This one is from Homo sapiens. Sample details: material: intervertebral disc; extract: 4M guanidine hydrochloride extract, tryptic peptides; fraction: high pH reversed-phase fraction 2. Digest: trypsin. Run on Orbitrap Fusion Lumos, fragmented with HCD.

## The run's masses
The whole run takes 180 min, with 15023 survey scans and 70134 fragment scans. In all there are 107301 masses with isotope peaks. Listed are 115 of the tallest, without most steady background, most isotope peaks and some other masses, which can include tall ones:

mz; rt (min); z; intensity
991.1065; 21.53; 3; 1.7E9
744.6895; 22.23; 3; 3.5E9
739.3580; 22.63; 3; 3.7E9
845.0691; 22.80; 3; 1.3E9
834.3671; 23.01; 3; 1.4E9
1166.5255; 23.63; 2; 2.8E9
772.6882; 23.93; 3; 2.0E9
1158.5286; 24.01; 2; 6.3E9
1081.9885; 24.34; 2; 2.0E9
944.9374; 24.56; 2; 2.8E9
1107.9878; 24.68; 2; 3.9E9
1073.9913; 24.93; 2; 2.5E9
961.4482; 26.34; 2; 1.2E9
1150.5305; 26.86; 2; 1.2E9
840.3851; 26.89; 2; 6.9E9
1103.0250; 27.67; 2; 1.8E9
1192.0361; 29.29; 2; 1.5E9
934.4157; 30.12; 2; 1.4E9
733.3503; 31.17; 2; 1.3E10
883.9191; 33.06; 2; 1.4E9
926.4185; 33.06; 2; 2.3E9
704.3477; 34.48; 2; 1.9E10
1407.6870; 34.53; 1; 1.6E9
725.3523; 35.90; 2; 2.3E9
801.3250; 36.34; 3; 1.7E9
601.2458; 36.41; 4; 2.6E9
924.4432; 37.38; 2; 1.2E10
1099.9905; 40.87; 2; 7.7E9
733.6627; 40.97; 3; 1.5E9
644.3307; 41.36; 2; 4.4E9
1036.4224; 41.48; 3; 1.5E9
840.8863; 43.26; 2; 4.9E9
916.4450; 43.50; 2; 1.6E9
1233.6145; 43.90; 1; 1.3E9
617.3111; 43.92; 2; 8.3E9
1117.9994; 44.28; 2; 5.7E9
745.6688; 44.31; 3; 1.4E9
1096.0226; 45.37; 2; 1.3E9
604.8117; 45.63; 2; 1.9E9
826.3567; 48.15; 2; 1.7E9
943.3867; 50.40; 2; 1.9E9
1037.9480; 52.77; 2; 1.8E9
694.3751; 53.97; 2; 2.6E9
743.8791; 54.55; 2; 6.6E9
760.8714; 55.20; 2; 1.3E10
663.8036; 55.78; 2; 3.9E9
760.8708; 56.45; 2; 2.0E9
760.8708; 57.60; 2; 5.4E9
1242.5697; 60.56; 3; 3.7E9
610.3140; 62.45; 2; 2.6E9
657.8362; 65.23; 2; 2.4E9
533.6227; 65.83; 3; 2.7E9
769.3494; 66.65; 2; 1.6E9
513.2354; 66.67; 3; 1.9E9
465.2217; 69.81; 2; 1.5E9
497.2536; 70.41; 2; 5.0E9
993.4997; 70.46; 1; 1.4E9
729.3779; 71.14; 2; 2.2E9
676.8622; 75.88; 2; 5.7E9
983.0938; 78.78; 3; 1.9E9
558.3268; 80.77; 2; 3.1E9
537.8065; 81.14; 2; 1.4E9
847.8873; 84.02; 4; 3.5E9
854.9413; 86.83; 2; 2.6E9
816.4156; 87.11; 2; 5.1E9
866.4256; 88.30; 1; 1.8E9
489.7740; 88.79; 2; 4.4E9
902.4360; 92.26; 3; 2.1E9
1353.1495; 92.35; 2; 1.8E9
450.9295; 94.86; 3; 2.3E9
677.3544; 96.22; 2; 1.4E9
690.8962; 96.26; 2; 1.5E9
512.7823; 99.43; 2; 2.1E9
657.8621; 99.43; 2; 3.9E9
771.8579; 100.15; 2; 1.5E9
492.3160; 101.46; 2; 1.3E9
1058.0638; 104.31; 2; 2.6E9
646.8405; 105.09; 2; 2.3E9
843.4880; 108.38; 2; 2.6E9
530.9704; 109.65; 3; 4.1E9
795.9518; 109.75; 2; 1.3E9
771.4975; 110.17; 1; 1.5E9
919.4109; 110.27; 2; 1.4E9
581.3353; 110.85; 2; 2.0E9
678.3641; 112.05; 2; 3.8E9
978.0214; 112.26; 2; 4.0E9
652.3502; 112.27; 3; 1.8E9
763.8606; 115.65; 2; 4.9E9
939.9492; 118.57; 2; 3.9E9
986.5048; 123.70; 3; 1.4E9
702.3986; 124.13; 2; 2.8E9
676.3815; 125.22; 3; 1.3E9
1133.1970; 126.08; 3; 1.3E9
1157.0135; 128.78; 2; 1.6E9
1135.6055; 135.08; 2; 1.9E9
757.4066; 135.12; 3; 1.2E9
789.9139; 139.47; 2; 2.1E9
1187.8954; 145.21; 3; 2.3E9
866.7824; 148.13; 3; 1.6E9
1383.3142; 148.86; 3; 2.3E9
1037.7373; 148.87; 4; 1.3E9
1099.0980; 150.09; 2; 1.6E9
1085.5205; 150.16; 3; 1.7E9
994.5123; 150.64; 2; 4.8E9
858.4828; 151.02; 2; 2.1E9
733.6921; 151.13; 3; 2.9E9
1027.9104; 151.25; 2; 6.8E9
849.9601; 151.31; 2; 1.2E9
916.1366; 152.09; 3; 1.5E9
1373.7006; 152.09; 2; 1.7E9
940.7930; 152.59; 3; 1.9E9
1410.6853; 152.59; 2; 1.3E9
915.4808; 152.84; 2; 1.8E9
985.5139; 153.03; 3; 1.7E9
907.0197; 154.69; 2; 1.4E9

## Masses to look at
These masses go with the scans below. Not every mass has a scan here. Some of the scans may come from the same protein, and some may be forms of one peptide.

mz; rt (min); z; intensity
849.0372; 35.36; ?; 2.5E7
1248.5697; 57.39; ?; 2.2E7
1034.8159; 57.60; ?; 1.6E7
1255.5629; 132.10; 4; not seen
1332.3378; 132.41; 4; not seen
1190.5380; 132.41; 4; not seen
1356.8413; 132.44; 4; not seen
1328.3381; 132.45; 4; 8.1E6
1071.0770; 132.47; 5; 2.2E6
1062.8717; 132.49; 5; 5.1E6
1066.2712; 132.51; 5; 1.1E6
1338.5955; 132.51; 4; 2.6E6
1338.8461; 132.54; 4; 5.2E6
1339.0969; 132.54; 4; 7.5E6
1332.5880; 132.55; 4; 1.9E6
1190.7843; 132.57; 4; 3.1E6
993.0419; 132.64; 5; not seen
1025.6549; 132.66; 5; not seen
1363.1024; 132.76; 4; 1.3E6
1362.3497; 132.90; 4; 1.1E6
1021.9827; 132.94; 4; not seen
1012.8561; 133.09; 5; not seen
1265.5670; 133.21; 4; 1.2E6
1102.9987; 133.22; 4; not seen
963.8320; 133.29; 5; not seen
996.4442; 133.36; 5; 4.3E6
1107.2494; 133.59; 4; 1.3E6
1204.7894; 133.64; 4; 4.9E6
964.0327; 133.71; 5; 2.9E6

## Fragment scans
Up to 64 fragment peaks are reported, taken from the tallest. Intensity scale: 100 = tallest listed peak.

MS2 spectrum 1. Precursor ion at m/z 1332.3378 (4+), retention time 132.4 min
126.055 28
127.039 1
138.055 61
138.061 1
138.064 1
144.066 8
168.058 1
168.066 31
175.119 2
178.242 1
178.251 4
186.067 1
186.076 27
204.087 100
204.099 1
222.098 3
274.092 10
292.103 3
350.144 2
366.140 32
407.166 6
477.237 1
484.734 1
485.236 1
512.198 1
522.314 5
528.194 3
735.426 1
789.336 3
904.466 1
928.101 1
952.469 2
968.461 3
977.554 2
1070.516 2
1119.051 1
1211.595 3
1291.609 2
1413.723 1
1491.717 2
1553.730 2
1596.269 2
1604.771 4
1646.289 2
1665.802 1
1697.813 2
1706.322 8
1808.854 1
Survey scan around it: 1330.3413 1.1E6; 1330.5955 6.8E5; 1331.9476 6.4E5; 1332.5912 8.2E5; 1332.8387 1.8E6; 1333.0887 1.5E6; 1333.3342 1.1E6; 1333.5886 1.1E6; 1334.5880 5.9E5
Matched peaks: y1 at 175.119, y4 at 522.314, y6 at 735.426, y8 at 977.554, y12 at 1413.723, y14 at 1665.802, y21(2+) at 1211.595, y22(2+) at 1291.609, HexNAc fragment at 138.055, HexNAc fragment at 144.066, HexNAc-2H2O at 168.066, HexNAc-H2O at 186.076, HexNAc at 204.087, HexHexNAc at 366.140, HexHexNAcFuc at 512.198, Hex2HexNAc at 528.194, Y0(2+) at 1604.771, Y1(2+) at 1706.322
Candidate sequences:
#1 INGTQIC[Carbamidomethyl]PNDLVAFHDFSSDLENVPHLR plus an N-glycan near 2118 Da; its composition is open, probable

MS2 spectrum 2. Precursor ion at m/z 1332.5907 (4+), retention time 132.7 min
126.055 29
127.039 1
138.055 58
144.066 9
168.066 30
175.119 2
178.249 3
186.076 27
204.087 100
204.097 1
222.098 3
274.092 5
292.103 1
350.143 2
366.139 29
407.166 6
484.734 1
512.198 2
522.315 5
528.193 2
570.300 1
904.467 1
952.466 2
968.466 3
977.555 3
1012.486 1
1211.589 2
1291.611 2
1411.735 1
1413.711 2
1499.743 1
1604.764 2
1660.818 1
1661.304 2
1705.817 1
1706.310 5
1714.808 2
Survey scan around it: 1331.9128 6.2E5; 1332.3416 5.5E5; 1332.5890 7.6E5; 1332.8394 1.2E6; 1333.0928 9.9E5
Matched peaks: y1 at 175.119, y4 at 522.315, y8 at 977.555, y12 at 1413.711, y21(2+) at 1211.589, y22(2+) at 1291.611, HexNAc fragment at 138.055, HexNAc fragment at 144.066, HexNAc-2H2O at 168.066, HexNAc-H2O at 186.076, HexNAc at 204.087, HexHexNAc at 366.139, HexHexNAcFuc at 512.198, Hex2HexNAc at 528.193, Y0(2+) at 1604.764, Y1(2+) at 1706.310
Candidate sequences:
#1 INGTQIC[Carbamidomethyl]PNDLVAFHDFSSDLENVPHLR plus an N-glycan near 2118 Da; its composition is open, taking the precursor as the M+1 isotope peak, probable

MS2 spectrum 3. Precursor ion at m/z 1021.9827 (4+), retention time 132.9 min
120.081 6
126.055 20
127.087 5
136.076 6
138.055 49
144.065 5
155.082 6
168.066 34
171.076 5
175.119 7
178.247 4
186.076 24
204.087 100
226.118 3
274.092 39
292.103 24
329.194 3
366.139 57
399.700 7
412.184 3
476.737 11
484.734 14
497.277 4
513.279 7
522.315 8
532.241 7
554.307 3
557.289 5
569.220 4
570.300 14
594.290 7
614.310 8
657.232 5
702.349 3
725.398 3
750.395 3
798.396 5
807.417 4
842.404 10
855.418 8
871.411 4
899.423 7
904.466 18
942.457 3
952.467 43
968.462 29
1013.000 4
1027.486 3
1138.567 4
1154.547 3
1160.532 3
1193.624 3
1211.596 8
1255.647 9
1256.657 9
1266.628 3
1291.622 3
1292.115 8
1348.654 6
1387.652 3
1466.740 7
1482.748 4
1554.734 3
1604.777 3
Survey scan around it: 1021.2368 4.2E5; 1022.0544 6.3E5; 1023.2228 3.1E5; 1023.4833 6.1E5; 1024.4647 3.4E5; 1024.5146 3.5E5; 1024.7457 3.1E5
Matched peaks: -
Candidate sequences: unknown

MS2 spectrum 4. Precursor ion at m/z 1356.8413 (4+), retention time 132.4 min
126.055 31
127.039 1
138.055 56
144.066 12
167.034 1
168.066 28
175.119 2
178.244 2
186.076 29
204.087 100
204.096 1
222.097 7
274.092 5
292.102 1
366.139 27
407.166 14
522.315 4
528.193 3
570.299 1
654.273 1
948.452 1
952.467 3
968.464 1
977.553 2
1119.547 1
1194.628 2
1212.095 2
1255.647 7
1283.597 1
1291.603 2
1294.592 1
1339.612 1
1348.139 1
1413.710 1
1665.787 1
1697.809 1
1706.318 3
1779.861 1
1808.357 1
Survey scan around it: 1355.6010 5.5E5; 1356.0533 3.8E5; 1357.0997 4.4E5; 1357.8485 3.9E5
Matched peaks: -
Candidate sequences: not identified

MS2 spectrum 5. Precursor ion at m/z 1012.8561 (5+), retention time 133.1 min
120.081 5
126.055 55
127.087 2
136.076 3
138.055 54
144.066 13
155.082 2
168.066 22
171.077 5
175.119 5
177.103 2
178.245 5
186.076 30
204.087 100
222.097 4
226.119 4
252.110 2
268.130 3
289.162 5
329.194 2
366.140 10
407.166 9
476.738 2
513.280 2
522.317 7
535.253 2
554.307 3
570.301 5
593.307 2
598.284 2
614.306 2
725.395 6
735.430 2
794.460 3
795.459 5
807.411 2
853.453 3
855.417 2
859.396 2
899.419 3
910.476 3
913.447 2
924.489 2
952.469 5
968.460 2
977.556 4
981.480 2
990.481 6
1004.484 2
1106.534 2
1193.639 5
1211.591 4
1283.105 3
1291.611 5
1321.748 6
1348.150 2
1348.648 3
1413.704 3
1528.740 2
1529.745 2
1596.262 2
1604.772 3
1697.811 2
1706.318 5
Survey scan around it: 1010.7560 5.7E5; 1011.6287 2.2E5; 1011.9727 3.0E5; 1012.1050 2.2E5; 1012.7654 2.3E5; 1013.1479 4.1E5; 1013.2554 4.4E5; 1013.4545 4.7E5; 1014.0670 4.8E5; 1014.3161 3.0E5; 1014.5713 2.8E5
Matched peaks: y1 at 175.119, y4 at 522.317, y6 at 735.430, y8 at 977.556, y12 at 1413.704, y13 at 1528.740, y21(2+) at 1211.591, y22(2+) at 1291.611, y23(2+) at 1348.150, y22-17(2+) at 1283.105, b3-17 at 268.130, HexNAc fragment at 138.055, HexNAc fragment at 144.066, HexNAc-2H2O at 168.066, HexNAc-H2O at 186.076, HexNAc at 204.087, HexHexNAc at 366.140, Y0(2+) at 1604.772, Y1(2+) at 1706.318, imm. F at 120.081, y23(2+) 13C at 1348.648, y13 13C at 1529.745
Candidate sequences:
#1 INGTQIC[Carbamidomethyl]PNDLVAFHDFSSDLENVPHLR plus an N-glycan near 1851 Da; its composition is open, taking the precursor as the M+1 isotope peak, probable

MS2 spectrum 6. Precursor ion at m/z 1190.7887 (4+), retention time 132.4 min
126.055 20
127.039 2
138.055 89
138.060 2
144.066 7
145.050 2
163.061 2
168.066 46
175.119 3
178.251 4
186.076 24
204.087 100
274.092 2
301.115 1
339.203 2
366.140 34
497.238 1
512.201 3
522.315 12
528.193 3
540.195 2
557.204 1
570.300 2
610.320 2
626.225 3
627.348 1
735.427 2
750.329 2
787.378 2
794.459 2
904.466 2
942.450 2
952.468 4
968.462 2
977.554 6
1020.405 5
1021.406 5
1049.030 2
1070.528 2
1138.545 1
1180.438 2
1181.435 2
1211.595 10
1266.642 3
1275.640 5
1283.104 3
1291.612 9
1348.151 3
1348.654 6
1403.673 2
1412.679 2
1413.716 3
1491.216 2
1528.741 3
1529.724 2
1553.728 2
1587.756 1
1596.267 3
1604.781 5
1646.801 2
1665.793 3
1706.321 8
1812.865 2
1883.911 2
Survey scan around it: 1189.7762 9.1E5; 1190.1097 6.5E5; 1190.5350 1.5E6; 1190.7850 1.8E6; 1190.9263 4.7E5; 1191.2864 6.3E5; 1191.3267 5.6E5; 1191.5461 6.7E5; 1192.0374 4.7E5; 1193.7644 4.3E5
Matched peaks: y1 at 175.119, y4 at 522.315, y6 at 735.427, y8 at 977.554, y11 at 1266.642, y12 at 1413.716, y13 at 1528.741, y14 at 1665.793, y15 at 1812.865, y16 at 1883.911, y16(2+) at 942.450, y21(2+) at 1211.595, y22(2+) at 1291.612, y23(2+) at 1348.151, y26(2+) at 1491.216, b6 at 627.348, b7 at 787.378, y22-17(2+) at 1283.104, y24-17(2+) at 1403.673, b5-17 at 497.238, b6-17 at 610.320, HexNAc fragment at 138.055, HexNAc fragment at 144.066, HexNAc-2H2O at 168.066, HexNAc-H2O at 186.076, HexNAc at 204.087, HexHexNAc at 366.140, HexHexNAcFuc at 512.201, Hex2HexNAc at 528.193, Y0(2+) at 1604.781, Y1(2+) at 1706.321, y23(2+) 13C at 1348.654
Candidate sequences:
#1 INGTQIC[Carbamidomethyl]PNDLVAFHDFSSDLENVPHLR, glycosylated (about 1550 Da of glycan, composition uncertain), taking the precursor as the M+2 isotope peak, probable

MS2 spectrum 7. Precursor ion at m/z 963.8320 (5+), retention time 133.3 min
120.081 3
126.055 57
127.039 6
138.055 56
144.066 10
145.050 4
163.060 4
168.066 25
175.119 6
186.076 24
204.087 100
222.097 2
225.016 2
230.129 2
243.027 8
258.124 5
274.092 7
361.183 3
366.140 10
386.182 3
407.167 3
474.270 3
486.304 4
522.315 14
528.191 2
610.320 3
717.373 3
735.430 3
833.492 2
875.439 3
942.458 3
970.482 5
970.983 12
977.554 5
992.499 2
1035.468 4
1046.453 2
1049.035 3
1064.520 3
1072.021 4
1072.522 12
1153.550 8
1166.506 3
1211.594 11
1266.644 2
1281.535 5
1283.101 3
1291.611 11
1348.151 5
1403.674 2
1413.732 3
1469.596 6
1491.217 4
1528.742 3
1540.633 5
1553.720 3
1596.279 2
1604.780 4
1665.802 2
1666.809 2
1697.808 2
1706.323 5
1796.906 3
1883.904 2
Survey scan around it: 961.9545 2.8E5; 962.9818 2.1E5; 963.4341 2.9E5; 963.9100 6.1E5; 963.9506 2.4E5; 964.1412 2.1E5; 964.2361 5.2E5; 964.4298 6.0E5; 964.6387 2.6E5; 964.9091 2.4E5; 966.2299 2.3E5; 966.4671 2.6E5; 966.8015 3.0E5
Matched peaks: y1 at 175.119, y4 at 522.315, y6 at 735.430, y8 at 977.554, y11 at 1266.644, y13 at 1528.742, y14 at 1665.802, y16 at 1883.904, y16(2+) at 942.458, y21(2+) at 1211.594, y22(2+) at 1291.611, y23(2+) at 1348.151, y26(2+) at 1491.217, y22-17(2+) at 1283.101, y24-17(2+) at 1403.674, b6-17 at 610.320, HexNAc fragment at 138.055, HexNAc fragment at 144.066, HexNAc-2H2O at 168.066, HexNAc-H2O at 186.076, HexNAc at 204.087, HexHexNAc at 366.140, Hex2HexNAc at 528.191, Y0(2+) at 1604.780, Y1(2+) at 1706.323, imm. F at 120.081, y14 13C at 1666.809
Candidate sequences:
#1 INGTQIC[Carbamidomethyl]PNDLVAFHDFSSDLENVPHLR, glycosylated (about 1607 Da of glycan, composition uncertain), probable

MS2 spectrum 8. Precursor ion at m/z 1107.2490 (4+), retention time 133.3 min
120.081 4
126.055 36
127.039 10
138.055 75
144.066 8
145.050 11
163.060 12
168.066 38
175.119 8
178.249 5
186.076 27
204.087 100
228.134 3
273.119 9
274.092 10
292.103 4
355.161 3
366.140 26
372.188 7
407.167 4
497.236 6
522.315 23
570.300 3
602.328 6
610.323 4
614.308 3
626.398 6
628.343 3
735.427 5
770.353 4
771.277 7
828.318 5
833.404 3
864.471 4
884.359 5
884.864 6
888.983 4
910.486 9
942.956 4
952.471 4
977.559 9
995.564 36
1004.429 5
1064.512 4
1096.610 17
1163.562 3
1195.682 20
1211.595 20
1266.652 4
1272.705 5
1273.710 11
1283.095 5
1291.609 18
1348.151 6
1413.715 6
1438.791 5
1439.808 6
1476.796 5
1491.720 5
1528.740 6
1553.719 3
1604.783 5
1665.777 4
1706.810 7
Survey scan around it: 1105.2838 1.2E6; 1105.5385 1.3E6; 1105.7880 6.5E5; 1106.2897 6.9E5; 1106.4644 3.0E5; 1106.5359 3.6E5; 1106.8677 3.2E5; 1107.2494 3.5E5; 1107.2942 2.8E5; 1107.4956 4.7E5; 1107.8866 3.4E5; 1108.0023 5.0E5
Matched peaks: -
Candidate sequences: unassigned

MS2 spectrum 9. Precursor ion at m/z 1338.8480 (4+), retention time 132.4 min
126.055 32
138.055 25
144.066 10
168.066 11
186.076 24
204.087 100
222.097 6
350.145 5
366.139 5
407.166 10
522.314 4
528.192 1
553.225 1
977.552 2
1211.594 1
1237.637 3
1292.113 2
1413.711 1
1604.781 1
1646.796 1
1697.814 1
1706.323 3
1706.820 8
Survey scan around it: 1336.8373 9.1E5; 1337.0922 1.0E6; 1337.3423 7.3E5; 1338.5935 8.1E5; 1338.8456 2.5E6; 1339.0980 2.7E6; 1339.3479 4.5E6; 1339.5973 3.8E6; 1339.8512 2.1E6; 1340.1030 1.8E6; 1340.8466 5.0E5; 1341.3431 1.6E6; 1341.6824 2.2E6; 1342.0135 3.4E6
Matched peaks: -
Candidate sequences: not identified

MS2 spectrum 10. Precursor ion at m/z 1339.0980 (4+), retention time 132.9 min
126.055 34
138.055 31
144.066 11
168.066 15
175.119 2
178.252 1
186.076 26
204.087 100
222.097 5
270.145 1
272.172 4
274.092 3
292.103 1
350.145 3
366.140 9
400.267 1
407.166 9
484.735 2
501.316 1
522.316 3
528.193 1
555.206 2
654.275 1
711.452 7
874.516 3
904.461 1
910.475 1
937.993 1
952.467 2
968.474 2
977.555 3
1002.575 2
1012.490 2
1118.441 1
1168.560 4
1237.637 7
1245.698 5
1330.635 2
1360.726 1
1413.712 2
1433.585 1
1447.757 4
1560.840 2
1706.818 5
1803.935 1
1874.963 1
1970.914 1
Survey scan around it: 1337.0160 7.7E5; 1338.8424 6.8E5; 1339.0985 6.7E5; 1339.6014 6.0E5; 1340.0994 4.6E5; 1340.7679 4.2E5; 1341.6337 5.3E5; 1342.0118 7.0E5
Matched peaks: -
Candidate sequences: none found

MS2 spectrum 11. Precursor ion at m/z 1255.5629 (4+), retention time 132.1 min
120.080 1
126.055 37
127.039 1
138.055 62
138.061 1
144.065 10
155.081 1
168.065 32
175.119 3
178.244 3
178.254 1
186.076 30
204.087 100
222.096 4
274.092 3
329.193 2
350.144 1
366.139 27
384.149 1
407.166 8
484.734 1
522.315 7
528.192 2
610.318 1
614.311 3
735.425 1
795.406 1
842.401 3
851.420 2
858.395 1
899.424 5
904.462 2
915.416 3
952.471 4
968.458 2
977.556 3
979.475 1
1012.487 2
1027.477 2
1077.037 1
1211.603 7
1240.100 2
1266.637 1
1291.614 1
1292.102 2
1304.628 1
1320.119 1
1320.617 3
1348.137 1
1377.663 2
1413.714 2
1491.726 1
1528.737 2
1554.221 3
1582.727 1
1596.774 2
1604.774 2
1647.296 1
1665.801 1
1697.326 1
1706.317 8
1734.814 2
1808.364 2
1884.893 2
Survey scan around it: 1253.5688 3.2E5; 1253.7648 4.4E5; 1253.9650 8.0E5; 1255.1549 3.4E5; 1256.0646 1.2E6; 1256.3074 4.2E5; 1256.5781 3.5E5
Matched peaks: y1 at 175.119, y4 at 522.315, y6 at 735.425, y8 at 977.556, y11 at 1266.637, y12 at 1413.714, y13 at 1528.737, y14 at 1665.801, y21(2+) at 1211.603, y22(2+) at 1291.614, y23(2+) at 1348.137, b6-17 at 610.318, HexNAc fragment at 138.055, HexNAc fragment at 144.065, HexNAc-2H2O at 168.065, HexNAc-H2O at 186.076, HexNAc at 204.087, HexHexNAc at 366.139, Hex2HexNAc at 528.192, Y0(2+) at 1604.774, Y1(2+) at 1706.317, imm. F at 120.080
Candidate sequences:
#1 INGTQIC[Carbamidomethyl]PNDLVAFHDFSSDLENVPHLR plus an N-glycan near 1810 Da; its composition is open, taking the precursor as the M+1 isotope peak, probable

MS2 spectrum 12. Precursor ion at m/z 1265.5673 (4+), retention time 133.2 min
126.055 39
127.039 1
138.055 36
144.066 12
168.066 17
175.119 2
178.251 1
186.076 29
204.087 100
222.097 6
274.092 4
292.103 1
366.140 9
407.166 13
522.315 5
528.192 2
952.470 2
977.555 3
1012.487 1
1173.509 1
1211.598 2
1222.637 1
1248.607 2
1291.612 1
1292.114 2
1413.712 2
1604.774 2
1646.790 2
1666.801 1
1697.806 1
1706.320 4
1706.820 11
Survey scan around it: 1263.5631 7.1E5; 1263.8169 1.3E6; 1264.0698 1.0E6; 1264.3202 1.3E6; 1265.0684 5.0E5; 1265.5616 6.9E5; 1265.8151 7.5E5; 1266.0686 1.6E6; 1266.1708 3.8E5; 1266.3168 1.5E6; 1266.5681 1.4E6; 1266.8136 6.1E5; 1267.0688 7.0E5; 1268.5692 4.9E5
Matched peaks: y1 at 175.119, y4 at 522.315, y8 at 977.555, y12 at 1413.712, y21(2+) at 1211.598, y22(2+) at 1291.612, HexNAc fragment at 138.055, HexNAc fragment at 144.066, HexNAc-2H2O at 168.066, HexNAc-H2O at 186.076, HexNAc at 204.087, HexHexNAc at 366.140, Hex2HexNAc at 528.192, Y0(2+) at 1604.774, Y1(2+) at 1706.320, y22(2+) 13C at 1292.114, Y1(2+) 13C at 1706.820
Candidate sequences:
#1 INGTQIC[Carbamidomethyl]PNDLVAFHDFSSDLENVPHLR, glycosylated (about 1851 Da of glycan, composition uncertain), probable

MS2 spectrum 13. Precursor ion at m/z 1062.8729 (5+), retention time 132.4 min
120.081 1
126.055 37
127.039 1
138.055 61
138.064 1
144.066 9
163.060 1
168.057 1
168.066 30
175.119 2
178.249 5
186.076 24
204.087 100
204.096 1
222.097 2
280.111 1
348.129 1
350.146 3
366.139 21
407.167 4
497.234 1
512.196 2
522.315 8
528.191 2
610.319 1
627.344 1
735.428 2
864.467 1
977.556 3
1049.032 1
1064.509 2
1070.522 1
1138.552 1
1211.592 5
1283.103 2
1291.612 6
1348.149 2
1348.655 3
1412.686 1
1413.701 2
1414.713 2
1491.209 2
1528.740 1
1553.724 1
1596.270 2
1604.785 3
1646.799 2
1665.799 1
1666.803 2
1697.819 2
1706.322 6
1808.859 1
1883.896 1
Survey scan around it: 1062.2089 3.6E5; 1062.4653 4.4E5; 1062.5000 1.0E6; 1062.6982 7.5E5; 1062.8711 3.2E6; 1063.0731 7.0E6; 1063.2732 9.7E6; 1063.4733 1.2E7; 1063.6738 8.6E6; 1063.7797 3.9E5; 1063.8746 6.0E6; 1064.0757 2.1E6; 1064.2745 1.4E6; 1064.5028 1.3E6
Matched peaks: y1 at 175.119, y4 at 522.315, y6 at 735.428, y7 at 864.467, y8 at 977.556, y12 at 1413.701, y13 at 1528.740, y14 at 1665.799, y16 at 1883.896, y21(2+) at 1211.592, y22(2+) at 1291.612, y23(2+) at 1348.149, y26(2+) at 1491.209, b6 at 627.344, y22-17(2+) at 1283.103, b5-17 at 497.234, b6-17 at 610.319, HexNAc fragment at 138.055, HexNAc fragment at 144.066, HexNAc-2H2O at 168.066, HexNAc-H2O at 186.076, HexNAc at 204.087, HexHexNAc at 366.139, HexHexNAcFuc at 512.196, Hex2HexNAc at 528.191, Y0(2+) at 1604.785, Y1(2+) at 1706.322, imm. F at 120.081, y23(2+) 13C at 1348.655, y12 13C at 1414.713, y14 13C at 1666.803
Candidate sequences:
#1 INGTQIC[Carbamidomethyl]PNDLVAFHDFSSDLENVPHLR carrying about 2102 Da of N-glycan of unsettled composition, probable

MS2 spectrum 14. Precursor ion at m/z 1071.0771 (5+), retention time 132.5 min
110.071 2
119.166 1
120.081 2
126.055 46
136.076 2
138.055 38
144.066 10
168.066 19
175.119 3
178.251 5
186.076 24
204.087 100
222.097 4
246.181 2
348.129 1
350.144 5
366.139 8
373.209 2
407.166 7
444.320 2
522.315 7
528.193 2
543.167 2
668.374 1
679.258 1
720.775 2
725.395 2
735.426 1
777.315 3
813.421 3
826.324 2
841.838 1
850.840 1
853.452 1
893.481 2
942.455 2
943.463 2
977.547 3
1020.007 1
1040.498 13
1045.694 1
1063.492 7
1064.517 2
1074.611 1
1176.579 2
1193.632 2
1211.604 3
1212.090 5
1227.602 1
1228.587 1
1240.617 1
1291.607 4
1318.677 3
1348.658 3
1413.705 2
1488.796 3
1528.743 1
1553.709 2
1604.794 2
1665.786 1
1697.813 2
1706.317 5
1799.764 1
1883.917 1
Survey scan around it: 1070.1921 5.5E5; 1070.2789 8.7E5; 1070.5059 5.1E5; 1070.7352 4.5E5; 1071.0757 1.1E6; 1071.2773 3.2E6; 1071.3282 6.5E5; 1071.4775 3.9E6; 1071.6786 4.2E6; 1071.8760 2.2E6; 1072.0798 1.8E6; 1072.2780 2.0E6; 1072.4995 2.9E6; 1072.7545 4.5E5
Matched peaks: y1 at 175.119, y4 at 522.315, y6 at 735.426, y8 at 977.547, y12 at 1413.705, y13 at 1528.743, y14 at 1665.786, y16 at 1883.917, y16(2+) at 942.455, y21(2+) at 1211.604, y22(2+) at 1291.607, HexNAc fragment at 138.055, HexNAc fragment at 144.066, HexNAc-2H2O at 168.066, HexNAc-H2O at 186.076, HexNAc at 204.087, HexHexNAc at 366.139, Hex2HexNAc at 528.193, Y0(2+) at 1604.794, Y1(2+) at 1706.317, imm. H at 110.071, imm. F at 120.081
Candidate sequences:
#1 INGTQIC[Carbamidomethyl]PNDLVAFHDFSSDLENVPHLR plus an N-glycan near 2143 Da; its composition is open, probable

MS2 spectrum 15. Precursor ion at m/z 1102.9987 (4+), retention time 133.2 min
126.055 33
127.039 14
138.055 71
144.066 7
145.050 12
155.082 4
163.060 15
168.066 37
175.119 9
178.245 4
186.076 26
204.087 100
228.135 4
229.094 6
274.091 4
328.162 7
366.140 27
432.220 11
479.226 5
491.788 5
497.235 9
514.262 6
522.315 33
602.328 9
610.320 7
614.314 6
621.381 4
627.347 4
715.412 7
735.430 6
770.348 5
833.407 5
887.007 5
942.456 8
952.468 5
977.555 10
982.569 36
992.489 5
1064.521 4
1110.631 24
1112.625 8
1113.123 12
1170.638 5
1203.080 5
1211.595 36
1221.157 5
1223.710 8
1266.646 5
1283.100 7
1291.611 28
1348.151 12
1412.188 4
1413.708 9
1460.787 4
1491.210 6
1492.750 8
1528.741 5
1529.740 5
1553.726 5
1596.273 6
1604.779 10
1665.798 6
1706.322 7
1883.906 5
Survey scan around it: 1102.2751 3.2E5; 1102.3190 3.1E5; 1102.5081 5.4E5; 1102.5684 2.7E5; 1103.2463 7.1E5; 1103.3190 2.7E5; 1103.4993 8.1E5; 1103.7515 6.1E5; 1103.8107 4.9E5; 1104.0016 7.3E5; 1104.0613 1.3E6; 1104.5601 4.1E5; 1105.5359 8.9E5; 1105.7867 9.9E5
Matched peaks: y1 at 175.119, y4 at 522.315, y5 at 621.381, y6 at 735.430, y8 at 977.555, y11 at 1266.646, y12 at 1413.708, y13 at 1528.741, y14 at 1665.798, y14(2+) at 833.407, y16 at 1883.906, y16(2+) at 942.456, y21(2+) at 1211.595, y22(2+) at 1291.611, y23(2+) at 1348.151, y24(2+) at 1412.188, y26(2+) at 1491.210, b2 at 228.135, b5 at 514.262, b6 at 627.347, y21-17(2+) at 1203.080, y22-17(2+) at 1283.100, b5-17 at 497.235, b6-17 at 610.320, b7-17 at 770.348, HexNAc fragment at 138.055, HexNAc fragment at 144.066, HexNAc-2H2O at 168.066, HexNAc-H2O at 186.076, HexNAc at 204.087, HexHexNAc at 366.140, Y0(2+) at 1604.779, Y1(2+) at 1706.322, y13 13C at 1529.740
Candidate sequences:
#1 INGTQIC[Carbamidomethyl]PNDLVAFHDFSSDLENVPHLR plus an N-glycan near 1200 Da; its composition is open, probable

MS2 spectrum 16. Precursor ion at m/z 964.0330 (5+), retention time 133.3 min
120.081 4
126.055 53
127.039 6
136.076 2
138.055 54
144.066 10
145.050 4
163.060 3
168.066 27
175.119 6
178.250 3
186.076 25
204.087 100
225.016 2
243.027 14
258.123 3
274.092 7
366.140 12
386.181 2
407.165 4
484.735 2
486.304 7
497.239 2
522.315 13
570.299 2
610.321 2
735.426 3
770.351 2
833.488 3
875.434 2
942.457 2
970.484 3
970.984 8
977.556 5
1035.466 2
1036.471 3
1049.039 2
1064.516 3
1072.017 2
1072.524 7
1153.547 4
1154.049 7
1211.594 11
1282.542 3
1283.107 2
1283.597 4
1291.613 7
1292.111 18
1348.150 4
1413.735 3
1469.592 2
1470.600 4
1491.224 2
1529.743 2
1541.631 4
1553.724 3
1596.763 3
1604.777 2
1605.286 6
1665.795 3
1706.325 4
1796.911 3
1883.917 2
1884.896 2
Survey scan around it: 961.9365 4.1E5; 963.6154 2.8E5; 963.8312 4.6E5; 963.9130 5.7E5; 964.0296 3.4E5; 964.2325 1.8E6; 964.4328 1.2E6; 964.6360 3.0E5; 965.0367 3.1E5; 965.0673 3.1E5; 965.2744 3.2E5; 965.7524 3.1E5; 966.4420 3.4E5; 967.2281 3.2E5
Matched peaks: y1 at 175.119, y4 at 522.315, y6 at 735.426, y8 at 977.556, y14 at 1665.795, y16 at 1883.917, y16(2+) at 942.457, y21(2+) at 1211.594, y22(2+) at 1291.613, y23(2+) at 1348.150, y26(2+) at 1491.224, y20-18(2+) at 1154.049, y22-17(2+) at 1283.107, b5-17 at 497.239, b6-17 at 610.321, b7-17 at 770.351, HexNAc fragment at 138.055, HexNAc fragment at 144.066, HexNAc-2H2O at 168.066, HexNAc-H2O at 186.076, HexNAc at 204.087, HexHexNAc at 366.140, Y0(2+) at 1604.777, Y1(2+) at 1706.325, imm. F at 120.081, y22(2+) 13C at 1292.111, Y0(2+) 13C at 1605.286
Candidate sequences:
#1 INGTQIC[Carbamidomethyl]PNDLVAFHDFSSDLENVPHLR with an N-glycan of about 1607 Da, composition not settled, taking the precursor as the M+1 isotope peak, probable

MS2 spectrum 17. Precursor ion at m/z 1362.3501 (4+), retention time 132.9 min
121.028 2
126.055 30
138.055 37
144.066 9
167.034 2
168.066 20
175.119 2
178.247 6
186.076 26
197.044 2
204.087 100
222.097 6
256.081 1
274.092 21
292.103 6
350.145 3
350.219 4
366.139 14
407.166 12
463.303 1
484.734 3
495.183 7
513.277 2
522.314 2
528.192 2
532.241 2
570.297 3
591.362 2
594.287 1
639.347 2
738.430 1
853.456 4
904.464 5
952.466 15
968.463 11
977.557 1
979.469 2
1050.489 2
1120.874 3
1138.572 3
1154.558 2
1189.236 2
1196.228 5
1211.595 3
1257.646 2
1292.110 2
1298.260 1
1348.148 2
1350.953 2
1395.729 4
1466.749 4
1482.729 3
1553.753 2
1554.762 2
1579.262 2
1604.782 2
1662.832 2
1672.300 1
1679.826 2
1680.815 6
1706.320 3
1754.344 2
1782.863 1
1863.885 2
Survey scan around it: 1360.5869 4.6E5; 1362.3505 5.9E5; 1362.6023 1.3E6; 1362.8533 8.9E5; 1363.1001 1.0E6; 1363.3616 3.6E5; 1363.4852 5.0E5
Matched peaks: y1 at 175.119, y4 at 522.314, y8 at 977.557, y21(2+) at 1211.595, y23(2+) at 1348.148, b15 at 1680.815, y20-17(2+) at 1154.558, HexNAc fragment at 138.055, HexNAc fragment at 144.066, HexNAc-2H2O at 168.066, HexNAc-H2O at 186.076, HexNAc at 204.087, NeuAc-H2O at 274.092, NeuAc at 292.103, HexHexNAc at 366.139, Hex2HexNAc at 528.192, Y0(2+) at 1604.782, Y1(2+) at 1706.320
Candidate sequences:
#1 INGTQIC[Carbamidomethyl]PNDLVAFHDFSSDLENVPHLR, glycosylated (about 2238 Da of glycan, composition uncertain), probable

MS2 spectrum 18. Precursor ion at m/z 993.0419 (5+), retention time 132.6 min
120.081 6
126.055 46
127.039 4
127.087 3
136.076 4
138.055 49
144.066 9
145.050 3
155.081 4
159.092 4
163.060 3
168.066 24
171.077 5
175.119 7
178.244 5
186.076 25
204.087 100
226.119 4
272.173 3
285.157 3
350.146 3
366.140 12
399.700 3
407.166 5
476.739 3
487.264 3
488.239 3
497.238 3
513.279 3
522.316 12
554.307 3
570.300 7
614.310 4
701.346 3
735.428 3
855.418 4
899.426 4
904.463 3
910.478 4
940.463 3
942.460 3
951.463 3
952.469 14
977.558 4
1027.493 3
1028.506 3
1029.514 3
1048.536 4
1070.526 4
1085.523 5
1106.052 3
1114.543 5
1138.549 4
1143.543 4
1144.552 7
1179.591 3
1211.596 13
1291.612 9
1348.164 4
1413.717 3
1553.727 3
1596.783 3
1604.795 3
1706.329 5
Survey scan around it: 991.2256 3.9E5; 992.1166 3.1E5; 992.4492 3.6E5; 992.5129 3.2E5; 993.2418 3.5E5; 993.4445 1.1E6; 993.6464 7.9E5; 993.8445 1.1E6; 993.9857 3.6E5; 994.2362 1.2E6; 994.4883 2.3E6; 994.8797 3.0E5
Matched peaks: y1 at 175.119, y4 at 522.316, y6 at 735.428, y8 at 977.558, y12 at 1413.717, y16(2+) at 942.460, y18(2+) at 1048.536, y19(2+) at 1106.052, y21(2+) at 1211.596, y22(2+) at 1291.612, y23(2+) at 1348.164, b3 at 285.157, b5-17 at 497.238, HexNAc fragment at 138.055, HexNAc fragment at 144.066, HexNAc-2H2O at 168.066, HexNAc-H2O at 186.076, HexNAc at 204.087, HexHexNAc at 366.140, Y0(2+) at 1604.795, Y1(2+) at 1706.329, imm. F at 120.081
Candidate sequences:
#1 INGTQIC[Carbamidomethyl]PNDLVAFHDFSSDLENVPHLR carrying about 1753 Da of N-glycan of unsettled composition, probable

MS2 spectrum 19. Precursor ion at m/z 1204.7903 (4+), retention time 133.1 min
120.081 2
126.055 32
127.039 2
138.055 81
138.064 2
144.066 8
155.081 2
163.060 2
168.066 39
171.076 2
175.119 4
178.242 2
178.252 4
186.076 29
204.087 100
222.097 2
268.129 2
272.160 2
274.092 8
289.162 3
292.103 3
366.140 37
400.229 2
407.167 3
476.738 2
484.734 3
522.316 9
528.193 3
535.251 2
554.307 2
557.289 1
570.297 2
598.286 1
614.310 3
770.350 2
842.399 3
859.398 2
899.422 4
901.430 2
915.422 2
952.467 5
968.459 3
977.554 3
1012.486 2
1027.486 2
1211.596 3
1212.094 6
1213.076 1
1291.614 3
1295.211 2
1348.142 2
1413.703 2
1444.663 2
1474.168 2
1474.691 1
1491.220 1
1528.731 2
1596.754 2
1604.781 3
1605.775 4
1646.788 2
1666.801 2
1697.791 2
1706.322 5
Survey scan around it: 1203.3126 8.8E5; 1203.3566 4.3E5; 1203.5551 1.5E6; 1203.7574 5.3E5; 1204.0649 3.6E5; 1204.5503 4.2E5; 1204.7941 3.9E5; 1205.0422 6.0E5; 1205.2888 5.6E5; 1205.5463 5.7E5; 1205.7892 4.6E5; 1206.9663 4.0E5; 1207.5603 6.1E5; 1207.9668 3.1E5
Matched peaks: y1 at 175.119, y4 at 522.316, y8 at 977.554, y12 at 1413.703, y13 at 1528.731, y21(2+) at 1211.596, y22(2+) at 1291.614, y23(2+) at 1348.142, y26(2+) at 1491.220, b3-17 at 268.129, b7-17 at 770.350, HexNAc fragment at 138.055, HexNAc fragment at 144.066, HexNAc-2H2O at 168.066, HexNAc-H2O at 186.076, HexNAc at 204.087, HexHexNAc at 366.140, Hex2HexNAc at 528.193, Y0(2+) at 1604.781, Y1(2+) at 1706.322, imm. F at 120.081, y21(2+) 13C at 1212.094
Candidate sequences:
#1 INGTQIC[Carbamidomethyl]PNDLVAFHDFSSDLENVPHLR carrying about 1607 Da of N-glycan of unsettled composition, taking the precursor as the M+1 isotope peak, probable

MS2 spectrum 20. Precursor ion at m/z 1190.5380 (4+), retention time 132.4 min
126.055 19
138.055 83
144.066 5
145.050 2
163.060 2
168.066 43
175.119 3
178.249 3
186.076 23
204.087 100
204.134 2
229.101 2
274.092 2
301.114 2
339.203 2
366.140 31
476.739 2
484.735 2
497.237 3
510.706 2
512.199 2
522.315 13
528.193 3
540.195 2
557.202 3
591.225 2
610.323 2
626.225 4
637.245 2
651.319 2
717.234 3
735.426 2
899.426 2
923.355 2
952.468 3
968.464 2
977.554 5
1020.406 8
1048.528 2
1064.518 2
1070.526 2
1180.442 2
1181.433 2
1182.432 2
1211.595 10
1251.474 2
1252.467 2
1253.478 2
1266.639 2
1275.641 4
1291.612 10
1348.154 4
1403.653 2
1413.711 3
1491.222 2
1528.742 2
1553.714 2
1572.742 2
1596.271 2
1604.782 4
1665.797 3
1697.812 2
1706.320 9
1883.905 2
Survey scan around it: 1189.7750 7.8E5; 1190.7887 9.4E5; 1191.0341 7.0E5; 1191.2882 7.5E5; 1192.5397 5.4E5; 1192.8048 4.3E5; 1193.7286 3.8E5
Matched peaks: y1 at 175.119, y4 at 522.315, y6 at 735.426, y8 at 977.554, y11 at 1266.639, y12 at 1413.711, y13 at 1528.742, y14 at 1665.797, y16 at 1883.905, y18(2+) at 1048.528, y21(2+) at 1211.595, y22(2+) at 1291.612, y23(2+) at 1348.154, y26(2+) at 1491.222, b5-17 at 497.237, b6-17 at 610.323, HexNAc fragment at 138.055, HexNAc fragment at 144.066, HexNAc-2H2O at 168.066, HexNAc-H2O at 186.076, HexNAc at 204.087, HexHexNAc at 366.140, HexHexNAcFuc at 512.199, Hex2HexNAc at 528.193, Y0(2+) at 1604.782, Y1(2+) at 1706.320
Candidate sequences:
#1 INGTQIC[Carbamidomethyl]PNDLVAFHDFSSDLENVPHLR, glycosylated (about 1550 Da of glycan, composition uncertain), taking the precursor as the M+1 isotope peak, probable

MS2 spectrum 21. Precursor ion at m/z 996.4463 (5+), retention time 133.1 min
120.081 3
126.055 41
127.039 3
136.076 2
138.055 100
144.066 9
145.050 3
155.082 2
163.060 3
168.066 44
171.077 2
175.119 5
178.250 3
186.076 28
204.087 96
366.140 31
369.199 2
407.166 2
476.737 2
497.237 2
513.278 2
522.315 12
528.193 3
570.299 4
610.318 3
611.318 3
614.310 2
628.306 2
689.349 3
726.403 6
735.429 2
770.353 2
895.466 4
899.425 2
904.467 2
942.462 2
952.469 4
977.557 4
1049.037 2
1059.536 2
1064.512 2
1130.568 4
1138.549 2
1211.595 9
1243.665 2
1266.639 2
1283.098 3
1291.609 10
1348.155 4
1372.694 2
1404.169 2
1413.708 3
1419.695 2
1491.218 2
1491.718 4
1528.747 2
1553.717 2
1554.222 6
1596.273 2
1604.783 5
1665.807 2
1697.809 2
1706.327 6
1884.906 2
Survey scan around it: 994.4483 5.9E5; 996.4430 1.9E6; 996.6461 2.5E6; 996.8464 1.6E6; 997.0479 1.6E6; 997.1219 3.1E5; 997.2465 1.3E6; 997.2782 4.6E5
Matched peaks: y1 at 175.119, y4 at 522.315, y6 at 735.429, y8 at 977.557, y11 at 1266.639, y12 at 1413.708, y13 at 1528.747, y14 at 1665.807, y16(2+) at 942.462, y21(2+) at 1211.595, y22(2+) at 1291.609, y23(2+) at 1348.155, y26(2+) at 1491.218, y22-17(2+) at 1283.098, b5-17 at 497.237, b6-17 at 610.318, b7-17 at 770.353, HexNAc fragment at 138.055, HexNAc fragment at 144.066, HexNAc-2H2O at 168.066, HexNAc-H2O at 186.076, HexNAc at 204.087, HexHexNAc at 366.140, Hex2HexNAc at 528.193, Y0(2+) at 1604.783, Y1(2+) at 1706.327, imm. F at 120.081, y26(2+) 13C at 1491.718
Candidate sequences:
#1 INGTQIC[Carbamidomethyl]PNDLVAFHDFSSDLENVPHLR carrying about 1769 Da of N-glycan of unsettled composition, taking the precursor as the M+1 isotope peak, probable

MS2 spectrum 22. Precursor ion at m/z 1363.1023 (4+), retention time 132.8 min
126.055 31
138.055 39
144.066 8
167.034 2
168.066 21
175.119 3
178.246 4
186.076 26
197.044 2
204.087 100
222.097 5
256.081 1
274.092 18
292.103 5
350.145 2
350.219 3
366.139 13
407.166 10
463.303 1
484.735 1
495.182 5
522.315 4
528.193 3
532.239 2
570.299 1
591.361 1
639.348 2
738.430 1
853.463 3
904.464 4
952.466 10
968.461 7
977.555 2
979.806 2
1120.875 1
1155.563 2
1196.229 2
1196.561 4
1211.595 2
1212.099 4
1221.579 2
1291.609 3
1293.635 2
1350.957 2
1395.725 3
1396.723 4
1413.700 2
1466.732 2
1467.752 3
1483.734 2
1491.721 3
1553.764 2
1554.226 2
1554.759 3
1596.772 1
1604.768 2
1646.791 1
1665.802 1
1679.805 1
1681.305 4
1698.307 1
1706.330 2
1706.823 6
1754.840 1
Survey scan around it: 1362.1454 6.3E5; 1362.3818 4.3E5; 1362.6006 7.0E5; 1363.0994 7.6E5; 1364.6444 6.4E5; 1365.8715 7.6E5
Matched peaks: y1 at 175.119, y4 at 522.315, y8 at 977.555, y14 at 1665.802, y21(2+) at 1211.595, y22(2+) at 1291.609, HexNAc fragment at 138.055, HexNAc fragment at 144.066, HexNAc-2H2O at 168.066, HexNAc-H2O at 186.076, HexNAc at 204.087, HexHexNAc at 366.139, Hex2HexNAc at 528.193, Y0(2+) at 1604.768, Y1(2+) at 1706.330, y21(2+) 13C at 1212.099, Y1(2+) 13C at 1706.823
Candidate sequences:
#1 INGTQIC[Carbamidomethyl]PNDLVAFHDFSSDLENVPHLR with an N-glycan of about 2239 Da, composition not settled, taking the precursor as the M+2 isotope peak, probable

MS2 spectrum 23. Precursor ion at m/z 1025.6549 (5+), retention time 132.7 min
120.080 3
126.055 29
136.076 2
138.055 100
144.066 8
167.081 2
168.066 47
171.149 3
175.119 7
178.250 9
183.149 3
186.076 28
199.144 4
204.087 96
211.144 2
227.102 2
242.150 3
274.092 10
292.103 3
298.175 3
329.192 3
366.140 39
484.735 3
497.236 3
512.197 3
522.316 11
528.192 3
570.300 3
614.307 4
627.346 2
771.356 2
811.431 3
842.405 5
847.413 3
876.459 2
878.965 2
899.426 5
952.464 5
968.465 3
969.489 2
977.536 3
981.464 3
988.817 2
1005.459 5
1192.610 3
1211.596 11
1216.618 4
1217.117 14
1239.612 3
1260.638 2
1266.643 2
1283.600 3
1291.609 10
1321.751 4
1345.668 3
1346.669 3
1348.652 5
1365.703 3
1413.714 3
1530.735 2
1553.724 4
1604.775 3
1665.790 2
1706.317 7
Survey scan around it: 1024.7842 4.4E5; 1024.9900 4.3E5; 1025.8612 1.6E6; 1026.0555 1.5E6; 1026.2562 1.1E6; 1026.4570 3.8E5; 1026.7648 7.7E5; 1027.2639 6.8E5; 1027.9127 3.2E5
Matched peaks: y1 at 175.119, y4 at 522.316, y11 at 1266.643, y12 at 1413.714, y14 at 1665.790, y21(2+) at 1211.596, y22(2+) at 1291.609, b6 at 627.346, b5-17 at 497.236, HexNAc fragment at 138.055, HexNAc fragment at 144.066, HexNAc-2H2O at 168.066, HexNAc-H2O at 186.076, HexNAc at 204.087, HexHexNAc at 366.140, HexHexNAcFuc at 512.197, Hex2HexNAc at 528.192, Y0(2+) at 1604.775, Y1(2+) at 1706.317, internal QI at 242.150, imm. F at 120.080
Candidate sequences:
#1 INGTQIC[Carbamidomethyl]PNDLVAFHDFSSDLENVPHLR plus an N-glycan near 1915 Da; its composition is open, taking the precursor as the M+1 isotope peak, probable

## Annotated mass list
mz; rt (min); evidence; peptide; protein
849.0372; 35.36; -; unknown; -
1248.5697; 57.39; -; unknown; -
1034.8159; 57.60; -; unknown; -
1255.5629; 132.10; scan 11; INGTQIC[Carbamidomethyl]PNDLVAFHDFSSDLENVPHLR, glycosylated (about 1810 Da of glycan, composition uncertain), taking the precursor as the M+1 isotope peak; PRELP
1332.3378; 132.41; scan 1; INGTQIC[Carbamidomethyl]PNDLVAFHDFSSDLENVPHLR carrying about 2118 Da of N-glycan of unsettled composition; PRELP
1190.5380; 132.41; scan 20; INGTQIC[Carbamidomethyl]PNDLVAFHDFSSDLENVPHLR carrying about 1550 Da of N-glycan of unsettled composition, taking the precursor as the M+1 isotope peak; PRELP
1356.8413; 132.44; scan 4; unknown; -
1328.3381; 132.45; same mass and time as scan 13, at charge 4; INGTQIC[Carbamidomethyl]PNDLVAFHDFSSDLENVPHLR, glycosylated (about 2102 Da of glycan, composition uncertain); PRELP
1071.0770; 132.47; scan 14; INGTQIC[Carbamidomethyl]PNDLVAFHDFSSDLENVPHLR with an N-glycan of about 2143 Da, composition not settled; PRELP
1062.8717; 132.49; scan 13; INGTQIC[Carbamidomethyl]PNDLVAFHDFSSDLENVPHLR with an N-glycan of about 2102 Da, composition not settled; PRELP
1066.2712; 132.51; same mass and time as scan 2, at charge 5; INGTQIC[Carbamidomethyl]PNDLVAFHDFSSDLENVPHLR, glycosylated (about 2118 Da of glycan, composition uncertain), taking the precursor as the M+1 isotope peak; PRELP
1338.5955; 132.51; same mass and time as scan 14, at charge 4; INGTQIC[Carbamidomethyl]PNDLVAFHDFSSDLENVPHLR with an N-glycan of about 2143 Da, composition not settled; PRELP
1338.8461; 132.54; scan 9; unknown; -
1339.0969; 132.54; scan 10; unknown; -
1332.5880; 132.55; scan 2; INGTQIC[Carbamidomethyl]PNDLVAFHDFSSDLENVPHLR with an N-glycan of about 2118 Da, composition not settled, taking the precursor as the M+1 isotope peak; PRELP
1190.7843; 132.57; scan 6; INGTQIC[Carbamidomethyl]PNDLVAFHDFSSDLENVPHLR, glycosylated (about 1550 Da of glycan, composition uncertain), taking the precursor as the M+2 isotope peak; PRELP
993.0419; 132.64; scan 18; INGTQIC[Carbamidomethyl]PNDLVAFHDFSSDLENVPHLR carrying about 1753 Da of N-glycan of unsettled composition; PRELP
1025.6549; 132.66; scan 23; INGTQIC[Carbamidomethyl]PNDLVAFHDFSSDLENVPHLR plus an N-glycan near 1915 Da; its composition is open, taking the precursor as the M+1 isotope peak; PRELP
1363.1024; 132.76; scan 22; INGTQIC[Carbamidomethyl]PNDLVAFHDFSSDLENVPHLR plus an N-glycan near 2239 Da; its composition is open, taking the precursor as the M+2 isotope peak; PRELP
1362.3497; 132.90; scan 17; INGTQIC[Carbamidomethyl]PNDLVAFHDFSSDLENVPHLR carrying about 2238 Da of N-glycan of unsettled composition; PRELP
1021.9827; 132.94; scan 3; unknown; -
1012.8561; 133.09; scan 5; INGTQIC[Carbamidomethyl]PNDLVAFHDFSSDLENVPHLR with an N-glycan of about 1851 Da, composition not settled, taking the precursor as the M+1 isotope peak; PRELP
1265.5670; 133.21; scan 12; INGTQIC[Carbamidomethyl]PNDLVAFHDFSSDLENVPHLR plus an N-glycan near 1851 Da; its composition is open; PRELP
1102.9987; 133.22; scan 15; INGTQIC[Carbamidomethyl]PNDLVAFHDFSSDLENVPHLR carrying about 1200 Da of N-glycan of unsettled composition; PRELP
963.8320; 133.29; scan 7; INGTQIC[Carbamidomethyl]PNDLVAFHDFSSDLENVPHLR with an N-glycan of about 1607 Da, composition not settled; PRELP
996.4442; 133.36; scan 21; INGTQIC[Carbamidomethyl]PNDLVAFHDFSSDLENVPHLR, glycosylated (about 1769 Da of glycan, composition uncertain), taking the precursor as the M+1 isotope peak; PRELP
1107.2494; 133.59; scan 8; unknown; -
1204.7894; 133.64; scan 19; INGTQIC[Carbamidomethyl]PNDLVAFHDFSSDLENVPHLR, glycosylated (about 1607 Da of glycan, composition uncertain), taking the precursor as the M+1 isotope peak; PRELP
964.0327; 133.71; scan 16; INGTQIC[Carbamidomethyl]PNDLVAFHDFSSDLENVPHLR with an N-glycan of about 1607 Da, composition not settled, taking the precursor as the M+1 isotope peak; PRELP